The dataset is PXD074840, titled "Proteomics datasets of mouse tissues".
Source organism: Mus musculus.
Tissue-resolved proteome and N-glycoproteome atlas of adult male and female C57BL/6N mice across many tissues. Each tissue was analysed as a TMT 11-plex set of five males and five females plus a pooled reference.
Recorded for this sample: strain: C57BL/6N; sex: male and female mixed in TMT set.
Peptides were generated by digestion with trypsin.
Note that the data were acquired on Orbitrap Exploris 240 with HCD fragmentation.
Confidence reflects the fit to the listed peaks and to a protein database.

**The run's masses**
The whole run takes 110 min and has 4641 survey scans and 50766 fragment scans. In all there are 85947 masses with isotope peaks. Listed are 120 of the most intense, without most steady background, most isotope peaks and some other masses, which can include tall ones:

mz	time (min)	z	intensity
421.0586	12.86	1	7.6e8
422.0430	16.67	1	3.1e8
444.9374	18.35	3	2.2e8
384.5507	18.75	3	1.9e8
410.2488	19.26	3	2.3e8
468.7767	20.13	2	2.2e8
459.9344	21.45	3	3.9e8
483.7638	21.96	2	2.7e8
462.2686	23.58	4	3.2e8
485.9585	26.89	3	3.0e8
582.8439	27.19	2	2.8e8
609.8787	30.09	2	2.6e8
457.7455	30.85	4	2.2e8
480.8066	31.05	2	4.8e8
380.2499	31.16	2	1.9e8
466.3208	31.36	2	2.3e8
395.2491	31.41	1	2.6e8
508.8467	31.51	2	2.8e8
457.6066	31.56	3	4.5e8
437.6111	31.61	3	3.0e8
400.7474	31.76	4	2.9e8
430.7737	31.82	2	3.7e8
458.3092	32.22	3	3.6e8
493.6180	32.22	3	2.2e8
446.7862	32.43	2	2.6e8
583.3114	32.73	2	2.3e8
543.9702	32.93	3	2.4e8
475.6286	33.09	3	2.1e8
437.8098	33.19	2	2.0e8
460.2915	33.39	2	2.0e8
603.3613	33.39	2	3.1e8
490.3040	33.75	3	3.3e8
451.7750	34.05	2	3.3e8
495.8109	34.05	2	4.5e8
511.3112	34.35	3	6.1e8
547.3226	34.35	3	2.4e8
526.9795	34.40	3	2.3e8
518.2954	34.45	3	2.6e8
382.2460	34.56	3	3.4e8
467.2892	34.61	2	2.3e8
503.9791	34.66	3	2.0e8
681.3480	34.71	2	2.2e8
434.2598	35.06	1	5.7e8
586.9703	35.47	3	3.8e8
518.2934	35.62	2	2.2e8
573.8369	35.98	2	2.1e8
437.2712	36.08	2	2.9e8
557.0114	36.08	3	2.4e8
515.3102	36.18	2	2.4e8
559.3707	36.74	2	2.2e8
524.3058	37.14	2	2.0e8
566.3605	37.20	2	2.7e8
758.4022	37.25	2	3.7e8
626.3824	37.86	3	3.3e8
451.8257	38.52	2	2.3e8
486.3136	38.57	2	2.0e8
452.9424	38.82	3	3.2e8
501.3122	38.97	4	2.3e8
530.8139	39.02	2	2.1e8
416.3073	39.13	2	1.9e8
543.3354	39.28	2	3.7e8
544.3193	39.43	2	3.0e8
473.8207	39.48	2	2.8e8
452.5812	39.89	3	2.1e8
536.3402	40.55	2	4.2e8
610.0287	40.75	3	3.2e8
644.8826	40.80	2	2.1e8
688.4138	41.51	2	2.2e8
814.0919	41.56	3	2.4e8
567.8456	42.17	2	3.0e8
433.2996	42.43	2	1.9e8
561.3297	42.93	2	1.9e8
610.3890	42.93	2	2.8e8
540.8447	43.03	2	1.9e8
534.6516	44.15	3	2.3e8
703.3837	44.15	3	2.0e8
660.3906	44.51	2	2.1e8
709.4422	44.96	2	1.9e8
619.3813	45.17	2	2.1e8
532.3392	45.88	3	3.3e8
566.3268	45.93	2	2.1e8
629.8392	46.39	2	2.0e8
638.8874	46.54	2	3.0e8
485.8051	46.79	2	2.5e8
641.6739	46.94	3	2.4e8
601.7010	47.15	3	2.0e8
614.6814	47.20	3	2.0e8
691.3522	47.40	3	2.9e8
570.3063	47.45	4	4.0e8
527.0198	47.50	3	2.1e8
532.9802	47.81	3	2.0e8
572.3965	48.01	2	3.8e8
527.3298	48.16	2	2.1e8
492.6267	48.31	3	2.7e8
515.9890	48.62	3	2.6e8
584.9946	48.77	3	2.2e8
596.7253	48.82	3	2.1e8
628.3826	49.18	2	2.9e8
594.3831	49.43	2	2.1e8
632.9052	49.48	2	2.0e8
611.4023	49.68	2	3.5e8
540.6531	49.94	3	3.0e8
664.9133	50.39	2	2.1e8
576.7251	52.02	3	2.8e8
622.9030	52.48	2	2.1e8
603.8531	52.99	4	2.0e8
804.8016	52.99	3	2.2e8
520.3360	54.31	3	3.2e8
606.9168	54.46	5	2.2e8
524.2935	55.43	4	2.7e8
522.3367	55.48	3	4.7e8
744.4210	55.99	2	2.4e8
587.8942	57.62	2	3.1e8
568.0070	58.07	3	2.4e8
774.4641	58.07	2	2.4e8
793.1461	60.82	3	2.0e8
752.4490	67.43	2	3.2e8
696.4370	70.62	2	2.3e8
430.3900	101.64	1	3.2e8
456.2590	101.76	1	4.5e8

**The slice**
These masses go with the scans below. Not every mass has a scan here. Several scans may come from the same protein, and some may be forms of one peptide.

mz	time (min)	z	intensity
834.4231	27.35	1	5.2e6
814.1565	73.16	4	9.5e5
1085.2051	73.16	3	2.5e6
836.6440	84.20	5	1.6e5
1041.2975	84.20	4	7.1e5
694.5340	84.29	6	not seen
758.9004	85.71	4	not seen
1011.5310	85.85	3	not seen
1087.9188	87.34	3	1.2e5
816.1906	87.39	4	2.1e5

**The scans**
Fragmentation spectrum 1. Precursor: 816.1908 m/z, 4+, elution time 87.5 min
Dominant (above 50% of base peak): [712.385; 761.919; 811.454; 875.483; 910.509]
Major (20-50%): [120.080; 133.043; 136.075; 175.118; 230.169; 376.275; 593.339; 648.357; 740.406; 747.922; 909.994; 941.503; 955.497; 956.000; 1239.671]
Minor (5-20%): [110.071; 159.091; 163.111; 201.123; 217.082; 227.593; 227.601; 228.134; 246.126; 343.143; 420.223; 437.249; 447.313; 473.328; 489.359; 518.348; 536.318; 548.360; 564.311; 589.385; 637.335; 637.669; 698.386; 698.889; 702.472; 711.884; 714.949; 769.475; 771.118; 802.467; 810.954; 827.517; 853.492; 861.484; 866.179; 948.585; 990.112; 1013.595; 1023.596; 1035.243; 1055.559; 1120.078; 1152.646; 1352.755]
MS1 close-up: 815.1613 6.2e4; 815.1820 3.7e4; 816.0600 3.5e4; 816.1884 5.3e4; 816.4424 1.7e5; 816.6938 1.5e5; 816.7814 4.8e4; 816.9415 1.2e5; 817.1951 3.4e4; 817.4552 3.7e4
Best candidate: [TMT6plex]-NC[Carbamidomethyl]LLRPGSPAQVVQC[Carbamidomethyl]ISELGIFGVYVR (99%)
Annotated peaks: y1 175.118, y3 437.249, y4 536.318, y5 593.339, y6 740.406, y7 853.492, y8 910.509, y9 1023.596, y10 1152.646, y11 1239.671, y12 1352.755, b8^2+ 564.311, b10^2+ 648.357, b11^2+ 712.385, b12^2+ 761.919, b13^2+ 811.454, b14^2+ 875.483, b15^2+ 955.497, b17^2+ 1055.559, b18^2+ 1120.078, y3-17 420.223, internal-IS 201.123, internal-SE 217.082, internal-QV 228.134, F immonium 120.080, C(cam) immonium 133.043, Y immonium 136.075, tag ion 230.169, b15^2+ iso1 956.000

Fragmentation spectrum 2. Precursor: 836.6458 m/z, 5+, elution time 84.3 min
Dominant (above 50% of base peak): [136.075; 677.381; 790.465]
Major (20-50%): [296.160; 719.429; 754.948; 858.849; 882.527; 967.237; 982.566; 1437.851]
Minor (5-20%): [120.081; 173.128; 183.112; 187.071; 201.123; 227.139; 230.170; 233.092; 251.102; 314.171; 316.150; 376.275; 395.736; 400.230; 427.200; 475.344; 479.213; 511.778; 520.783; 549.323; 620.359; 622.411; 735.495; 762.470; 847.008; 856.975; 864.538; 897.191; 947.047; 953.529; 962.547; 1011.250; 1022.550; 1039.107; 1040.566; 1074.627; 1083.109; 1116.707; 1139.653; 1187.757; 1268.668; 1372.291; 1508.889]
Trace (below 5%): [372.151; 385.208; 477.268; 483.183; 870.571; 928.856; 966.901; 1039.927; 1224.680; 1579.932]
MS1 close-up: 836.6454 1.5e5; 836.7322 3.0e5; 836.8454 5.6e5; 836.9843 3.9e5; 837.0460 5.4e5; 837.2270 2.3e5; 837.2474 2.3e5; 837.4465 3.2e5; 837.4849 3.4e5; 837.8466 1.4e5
Best candidate: [TMT6plex]-ATFAGLYSLDM[Oxidation]GEEGDQAIAEALAAPSHFVLK[TMT6plex]PQR picked at isotope +1 (90%)
Annotated peaks: y3 400.230, y5 870.571, y7 1116.707, y10 1437.851, y10^2+ 719.429, y11 1508.889, y11^2+ 754.948, y12 1579.932, y13^2+ 847.008, y14^2+ 882.527, y15^2+ 947.047, y16^2+ 982.566, y17^2+ 1039.107, y18^2+ 1074.627, y21^2+ 1224.680, b3 549.323, b4 620.359, b5 677.381, b6 790.465, b7 953.529, b8 1040.566, b10 1268.668, b8-18 1022.550, a6 762.470, internal-SL-28 173.128, internal-SL-18 183.112, internal-GE 187.071, internal-SL 201.123, internal-YS-18 233.092, internal-YS 251.102, internal-IAE-18 296.160, internal-IAE 314.171, internal-SLD 316.150, internal-GDQA 372.151, internal-AIAE 385.208, internal-LYSL 477.268, internal-YSLD 479.213, F immonium 120.081, Y immonium 136.075, tag ion 230.170

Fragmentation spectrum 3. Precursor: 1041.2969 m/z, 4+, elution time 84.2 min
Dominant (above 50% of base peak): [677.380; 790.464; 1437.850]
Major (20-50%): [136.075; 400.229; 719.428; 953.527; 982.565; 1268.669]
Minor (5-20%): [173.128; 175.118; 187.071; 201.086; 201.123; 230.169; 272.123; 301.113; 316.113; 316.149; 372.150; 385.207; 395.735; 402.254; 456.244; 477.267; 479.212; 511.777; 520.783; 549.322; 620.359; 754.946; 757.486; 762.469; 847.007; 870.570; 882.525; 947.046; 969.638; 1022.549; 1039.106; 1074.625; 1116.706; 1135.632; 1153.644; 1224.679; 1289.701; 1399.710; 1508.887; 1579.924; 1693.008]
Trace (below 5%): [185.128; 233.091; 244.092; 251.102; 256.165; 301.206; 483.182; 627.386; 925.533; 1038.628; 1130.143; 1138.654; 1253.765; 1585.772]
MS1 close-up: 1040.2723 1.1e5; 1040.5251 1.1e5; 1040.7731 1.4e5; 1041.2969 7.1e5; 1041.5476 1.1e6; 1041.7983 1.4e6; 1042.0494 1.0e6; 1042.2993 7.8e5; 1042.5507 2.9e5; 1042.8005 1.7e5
Best candidate: [TMT6plex]-ATFAGLYSLDMGEEGDQAIAEALAAPSHFVLK[TMT6plex]PQR (99%)
Annotated peaks: y1 175.118, y3 400.229, y4 757.486, y5 870.570, y6 969.638, y7 1116.706, y8 1253.765, y8^2+ 627.386, y10 1437.850, y10^2+ 719.428, y11 1508.887, y11^2+ 754.946, y12 1579.924, y13 1693.008, y13^2+ 847.007, y14^2+ 882.525, y15^2+ 947.046, y16^2+ 982.565, y17^2+ 1039.106, y18^2+ 1074.625, y19^2+ 1138.654, y21^2+ 1224.679, b1 301.206, b2 402.254, b3 549.322, b4 620.359, b5 677.380, b6 790.464, b7 953.527, b9 1153.644, b10 1268.669, b11 1399.710, b13 1585.772, y19-17^2+ 1130.143, b8-18 1022.549, b9-18 1135.632, a6 762.469, a7 925.533, internal-SL-28 173.128, internal-AI 185.128, internal-GE 187.071, internal-AE 201.086, internal-SL 201.123, internal-YS-18 233.091, internal-DQ 244.092, internal-YS 251.102, internal-AIA 256.165, internal-AEA 272.123, internal-GDQ 301.113, internal-GEE 316.113, internal-SLD 316.149, internal-GDQA 372.150, internal-AIAE 385.207, internal-LYSL 477.267, internal-YSLD 479.212, Y immonium 136.075, tag ion 230.169

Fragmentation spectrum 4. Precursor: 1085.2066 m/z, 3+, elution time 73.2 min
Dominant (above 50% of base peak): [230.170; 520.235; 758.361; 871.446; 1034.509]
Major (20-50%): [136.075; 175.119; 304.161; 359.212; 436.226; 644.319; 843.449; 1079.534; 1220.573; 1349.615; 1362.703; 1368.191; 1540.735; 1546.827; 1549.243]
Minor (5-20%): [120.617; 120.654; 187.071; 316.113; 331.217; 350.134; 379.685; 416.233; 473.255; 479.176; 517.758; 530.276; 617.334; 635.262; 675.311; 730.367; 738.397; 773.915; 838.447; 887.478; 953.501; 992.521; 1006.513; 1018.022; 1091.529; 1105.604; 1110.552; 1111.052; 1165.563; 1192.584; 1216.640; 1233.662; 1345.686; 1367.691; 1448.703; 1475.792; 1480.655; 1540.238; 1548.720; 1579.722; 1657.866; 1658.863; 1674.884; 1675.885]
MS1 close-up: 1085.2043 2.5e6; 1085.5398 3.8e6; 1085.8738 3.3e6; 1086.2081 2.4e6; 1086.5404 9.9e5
Best candidate: [TMT6plex]-EGGGNNLYGEEMVQALEQLK[TMT6plex]DSEER (99%)
Annotated peaks: y1 175.119, y2 304.161, y4 520.235, y5 635.262, y6 992.521, y7 1105.604, y8 1233.662, y8^2+ 617.334, y9 1362.703, y10 1475.792, y10^2+ 738.397, y11 1546.827, y11^2+ 773.915, y12 1674.884, y13^2+ 887.478, y17^2+ 1110.552, b1 359.212, b2 416.233, b3 473.255, b4 530.276, b5 644.319, b6 758.361, b7 871.446, b8 1034.509, b9 1091.529, b10 1220.573, b11 1349.615, b12 1480.655, b13 1579.722, b21^2+ 1367.691, b24^2+ 1540.238, y8-17 1216.640, y9-17 1345.686, y12-17 1657.866, a1 331.217, a6 730.367, a7 843.449, a8 1006.513, a10 1192.584, p-17^3+ 1079.534, internal-GE 187.071, internal-GEE 316.113, internal-YGE 350.134, internal-YGEE 479.176, Y immonium 136.075, tag ion 230.170, y17^2+ iso1 1111.052, b21^2+ iso1 1368.191, b24^2+ iso1 1540.735, y12-17 iso1 1658.863, y12 iso1 1675.885

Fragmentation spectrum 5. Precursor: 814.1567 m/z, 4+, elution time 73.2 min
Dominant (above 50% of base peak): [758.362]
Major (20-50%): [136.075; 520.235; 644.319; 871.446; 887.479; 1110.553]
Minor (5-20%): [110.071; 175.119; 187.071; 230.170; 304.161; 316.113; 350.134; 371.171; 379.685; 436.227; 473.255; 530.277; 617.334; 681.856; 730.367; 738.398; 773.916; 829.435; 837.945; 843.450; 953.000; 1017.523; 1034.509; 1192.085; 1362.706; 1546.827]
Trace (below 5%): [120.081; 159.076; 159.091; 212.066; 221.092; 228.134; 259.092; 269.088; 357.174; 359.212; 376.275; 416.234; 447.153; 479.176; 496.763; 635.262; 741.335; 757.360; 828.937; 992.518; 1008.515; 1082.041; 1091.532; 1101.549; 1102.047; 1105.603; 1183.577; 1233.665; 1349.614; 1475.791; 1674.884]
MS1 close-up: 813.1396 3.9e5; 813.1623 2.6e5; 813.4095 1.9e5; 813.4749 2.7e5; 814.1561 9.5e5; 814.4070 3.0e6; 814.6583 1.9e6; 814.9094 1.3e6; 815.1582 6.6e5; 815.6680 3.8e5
Same neutral mass as scan 4, at another charge and at about the same time. The peaks in common include scan 4's y9, y10, y10^2+, y11, y11^2+, y12, y13^2+ and y17^2+.
Best candidate: [TMT6plex]-EGGGNNLYGEEMVQALEQLK[TMT6plex]DSEER (99%)
Annotated peaks: y1 175.119, y2 304.161, y4 520.235, y5 635.262, y6 992.518, y6^2+ 496.763, y7 1105.603, y8 1233.665, y8^2+ 617.334, y9 1362.706, y9^2+ 681.856, y10 1475.791, y10^2+ 738.398, y11 1546.827, y11^2+ 773.916, y12 1674.884, y12^2+ 837.945, y13^2+ 887.479, y14^2+ 953.000, y15^2+ 1017.523, y16^2+ 1082.041, y17^2+ 1110.553, y18^2+ 1192.085, b1 359.212, b2 416.234, b3 473.255, b4 530.277, b5 644.319, b6 758.362, b7 871.446, b8 1034.509, b9 1091.532, b11 1349.614, y12-18^2+ 828.937, y12-17^2+ 829.435, y15-18^2+ 1008.515, y17-18^2+ 1101.549, y17-17^2+ 1102.047, y18-17^2+ 1183.577, b6-17 741.335, a6 730.367, a7 843.450, internal-GE-28 159.076, internal-GE 187.071, internal-YG 221.092, internal-NL 228.134, internal-EE 259.092, internal-GEE 316.113, internal-YGE 350.134, internal-GEEM 447.153, internal-YGEE 479.176, Y immonium 136.075, tag ion 230.170

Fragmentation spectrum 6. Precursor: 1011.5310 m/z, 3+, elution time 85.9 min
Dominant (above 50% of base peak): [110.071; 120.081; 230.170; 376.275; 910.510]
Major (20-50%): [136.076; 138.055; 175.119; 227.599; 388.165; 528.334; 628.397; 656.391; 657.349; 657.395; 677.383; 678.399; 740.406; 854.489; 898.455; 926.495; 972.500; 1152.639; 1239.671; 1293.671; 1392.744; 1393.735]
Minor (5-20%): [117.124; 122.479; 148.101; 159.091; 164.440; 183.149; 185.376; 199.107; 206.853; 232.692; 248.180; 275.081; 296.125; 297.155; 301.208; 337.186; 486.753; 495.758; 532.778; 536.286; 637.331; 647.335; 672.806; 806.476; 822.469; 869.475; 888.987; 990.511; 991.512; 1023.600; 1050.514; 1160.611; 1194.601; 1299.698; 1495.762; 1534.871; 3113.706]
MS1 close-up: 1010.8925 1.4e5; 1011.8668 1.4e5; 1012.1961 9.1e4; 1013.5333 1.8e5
Against scan 1, this peptide measures about 229.16 Da lighter. Recurring here: scan 1's y1, y6, y8, y9, y10 and y11. Shifted by that mass, divided by the ion's charge: that scan's b12^2+ to 647.335.
Best candidate: NC[Carbamidomethyl]LLRPGSPAQVVQC[Carbamidomethyl]ISELGIFGVYVR (99%)
Annotated peaks: y1 175.119, y6 740.406, y8 910.510, y9 1023.600, y10 1152.639, y11 1239.671, b2 275.081, b3 388.165, b5 657.349, b8 898.455, b11 1194.601, b12 1293.671, b12^2+ 647.335, b13 1392.744, y13-17 1495.762, internal-PAQ 297.155, F immonium 120.081, Y immonium 136.076

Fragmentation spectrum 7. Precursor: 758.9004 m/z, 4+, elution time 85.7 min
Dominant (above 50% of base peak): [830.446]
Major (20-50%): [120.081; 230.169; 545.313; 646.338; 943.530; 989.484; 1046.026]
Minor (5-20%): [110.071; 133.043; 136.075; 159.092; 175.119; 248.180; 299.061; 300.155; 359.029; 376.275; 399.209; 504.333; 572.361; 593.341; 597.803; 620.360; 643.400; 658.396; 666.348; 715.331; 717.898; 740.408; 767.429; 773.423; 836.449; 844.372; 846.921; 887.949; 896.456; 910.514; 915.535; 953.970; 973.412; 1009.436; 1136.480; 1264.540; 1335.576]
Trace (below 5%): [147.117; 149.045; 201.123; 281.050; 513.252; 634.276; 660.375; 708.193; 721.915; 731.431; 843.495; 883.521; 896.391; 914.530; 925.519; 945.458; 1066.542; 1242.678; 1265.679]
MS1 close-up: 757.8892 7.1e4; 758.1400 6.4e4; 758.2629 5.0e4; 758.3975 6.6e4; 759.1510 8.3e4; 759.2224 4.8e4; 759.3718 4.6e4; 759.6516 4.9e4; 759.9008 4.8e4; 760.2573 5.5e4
Same neutral mass as scan 6, at another charge and at about the same time. Shared peaks include that scan's y1, y6 and y8.
Best candidate: NC[Carbamidomethyl]LLRPGSPAQVVQC[Carbamidomethyl]ISELGIFGVYVR (60%)
Annotated peaks: y1 175.119, y5 593.341, y6 740.408, y8 910.514, b10 1066.542, b11^2+ 597.803, F immonium 120.081, C(cam) immonium 133.043, Y immonium 136.075

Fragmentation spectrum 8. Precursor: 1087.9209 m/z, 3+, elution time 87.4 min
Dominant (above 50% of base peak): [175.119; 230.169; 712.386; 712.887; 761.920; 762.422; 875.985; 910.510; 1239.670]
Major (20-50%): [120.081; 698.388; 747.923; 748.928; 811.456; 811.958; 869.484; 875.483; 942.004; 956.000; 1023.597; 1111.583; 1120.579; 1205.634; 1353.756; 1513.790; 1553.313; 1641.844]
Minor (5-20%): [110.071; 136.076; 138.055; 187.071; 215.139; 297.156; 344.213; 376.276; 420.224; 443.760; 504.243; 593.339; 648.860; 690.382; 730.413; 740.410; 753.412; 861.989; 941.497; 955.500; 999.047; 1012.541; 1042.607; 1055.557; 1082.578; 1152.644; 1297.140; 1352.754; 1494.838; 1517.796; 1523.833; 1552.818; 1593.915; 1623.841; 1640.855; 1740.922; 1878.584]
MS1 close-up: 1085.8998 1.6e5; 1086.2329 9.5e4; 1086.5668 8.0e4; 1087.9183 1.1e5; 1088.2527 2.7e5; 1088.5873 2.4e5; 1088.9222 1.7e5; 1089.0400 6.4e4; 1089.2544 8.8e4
Same neutral mass as scan 1, at another charge and at about the same time. The peaks in common include scan 1's y1, y5, y6, y8, y9, y10, y11 and y12.
Best candidate: [TMT6plex]-NC[Carbamidomethyl]LLRPGSPAQVVQC[Carbamidomethyl]ISELGIFGVYVR (99%)
Annotated peaks: y1 175.119, y5 593.339, y6 740.410, y8 910.510, y9 1023.597, y10 1152.644, y11 1239.670, y12 1352.754, y14 1640.855, y20^2+ 1111.583, b1 344.213, b2 504.243, b4 730.413, b5^2+ 443.760, b11^2+ 712.386, b12^2+ 761.920, b13^2+ 811.456, b14^2+ 875.483, b15^2+ 955.500, b17^2+ 1055.557, y3-17 420.224, b5-17 869.484, b12-17^2+ 753.412, internal-PAQ 297.156, F immonium 120.081, Y immonium 136.076, tag ion 230.169, b11^2+ iso1 712.887, b12^2+ iso1 762.422, b13^2+ iso1 811.958, b14^2+ iso1 875.985

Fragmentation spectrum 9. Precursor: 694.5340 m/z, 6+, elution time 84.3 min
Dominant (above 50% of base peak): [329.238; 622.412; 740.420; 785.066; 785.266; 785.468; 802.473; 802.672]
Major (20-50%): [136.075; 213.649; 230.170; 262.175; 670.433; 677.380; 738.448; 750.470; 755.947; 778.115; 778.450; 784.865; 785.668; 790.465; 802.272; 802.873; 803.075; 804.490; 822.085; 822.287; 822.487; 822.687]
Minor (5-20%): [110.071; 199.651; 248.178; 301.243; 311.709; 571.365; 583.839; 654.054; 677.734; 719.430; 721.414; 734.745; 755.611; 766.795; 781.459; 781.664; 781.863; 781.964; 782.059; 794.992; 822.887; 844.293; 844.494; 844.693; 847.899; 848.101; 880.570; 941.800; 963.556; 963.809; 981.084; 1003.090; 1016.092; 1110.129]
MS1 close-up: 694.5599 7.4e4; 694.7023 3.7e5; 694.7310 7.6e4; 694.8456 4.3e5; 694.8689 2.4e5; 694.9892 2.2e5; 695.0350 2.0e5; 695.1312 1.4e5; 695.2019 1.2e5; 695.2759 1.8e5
The same neutral mass as scan 3, in a different charge state and at about the same time. The peaks in common include scan 3's b5, b6 and y10^2+.
Best candidate: [TMT6plex]-ATFAGLYSLDMGEEGDQAIAEALAAPSHFVLK[TMT6plex]PQR (60%)
Annotated peaks: y10^2+ 719.430, b5 677.380, b6 790.465, y12-18^2+ 781.459, y12-17^2+ 781.964, H immonium 110.071, Y immonium 136.075, tag ion 230.170

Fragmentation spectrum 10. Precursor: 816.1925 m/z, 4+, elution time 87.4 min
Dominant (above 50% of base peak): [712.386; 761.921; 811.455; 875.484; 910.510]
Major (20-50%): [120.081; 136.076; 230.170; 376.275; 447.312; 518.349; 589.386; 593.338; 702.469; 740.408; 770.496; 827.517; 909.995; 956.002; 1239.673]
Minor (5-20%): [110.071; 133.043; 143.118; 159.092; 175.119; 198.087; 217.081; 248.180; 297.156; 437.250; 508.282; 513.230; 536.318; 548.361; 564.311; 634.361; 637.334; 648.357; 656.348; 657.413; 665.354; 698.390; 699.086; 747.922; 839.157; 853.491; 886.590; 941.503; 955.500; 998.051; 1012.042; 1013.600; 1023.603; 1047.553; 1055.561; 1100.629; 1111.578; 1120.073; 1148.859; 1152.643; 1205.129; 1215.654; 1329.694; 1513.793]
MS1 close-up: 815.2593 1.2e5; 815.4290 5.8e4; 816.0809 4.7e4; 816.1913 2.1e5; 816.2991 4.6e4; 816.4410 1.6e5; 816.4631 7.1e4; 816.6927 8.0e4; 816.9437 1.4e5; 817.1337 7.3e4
Same neutral mass as scan 8, in a different charge state and at about the same time. Recurring here: scan 8's y1, y5, y6, y8, y9, y10, y11 and y20^2+.
Best candidate: [TMT6plex]-NC[Carbamidomethyl]LLRPGSPAQVVQC[Carbamidomethyl]ISELGIFGVYVR (99%)
Annotated peaks: y1 175.119, y3 437.250, y4 536.318, y5 593.338, y6 740.408, y7 853.491, y8 910.510, y9 1023.603, y10 1152.643, y11 1239.673, y20^2+ 1111.578, b8^2+ 564.311, b10^2+ 648.357, b11^2+ 712.386, b12^2+ 761.921, b13^2+ 811.455, b14^2+ 875.484, b15^2+ 955.500, b16^2+ 1012.042, b17^2+ 1055.561, b18^2+ 1120.073, b20^2+ 1205.129, internal-SE 217.081, internal-PAQ 297.156, F immonium 120.081, C(cam) immonium 133.043, Y immonium 136.076, tag ion 230.170, b15^2+ iso1 956.002

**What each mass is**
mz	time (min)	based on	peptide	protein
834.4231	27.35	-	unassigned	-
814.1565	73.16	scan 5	[TMT6plex]-EGGGNNLYGEEMVQALEQLK[TMT6plex]DSEER	Gss
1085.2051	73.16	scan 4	[TMT6plex]-EGGGNNLYGEEMVQALEQLK[TMT6plex]DSEER	Gss
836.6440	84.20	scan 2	[TMT6plex]-ATFAGLYSLDM[Oxidation]GEEGDQAIAEALAAPSHFVLK[TMT6plex]PQR picked at isotope +1	Gss
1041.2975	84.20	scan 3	[TMT6plex]-ATFAGLYSLDMGEEGDQAIAEALAAPSHFVLK[TMT6plex]PQR	Gss
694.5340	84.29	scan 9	[TMT6plex]-ATFAGLYSLDMGEEGDQAIAEALAAPSHFVLK[TMT6plex]PQR (uncertain)	Gss, if the peptide is right
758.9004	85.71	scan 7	NC[Carbamidomethyl]LLRPGSPAQVVQC[Carbamidomethyl]ISELGIFGVYVR (uncertain)	Gss, if the peptide is right
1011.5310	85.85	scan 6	NC[Carbamidomethyl]LLRPGSPAQVVQC[Carbamidomethyl]ISELGIFGVYVR	Gss
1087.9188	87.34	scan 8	[TMT6plex]-NC[Carbamidomethyl]LLRPGSPAQVVQC[Carbamidomethyl]ISELGIFGVYVR	Gss
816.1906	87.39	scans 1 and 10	[TMT6plex]-NC[Carbamidomethyl]LLRPGSPAQVVQC[Carbamidomethyl]ISELGIFGVYVR	Gss

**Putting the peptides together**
- Scans 1, 2, 3, 4, 5, 6, 8 and 10: 3 peptides of Glutathione synthetase (Gss, P51855). These scans cover residues 333-392 and 408-434 of its 474 residues. Scans 7 and 9 may belong here too.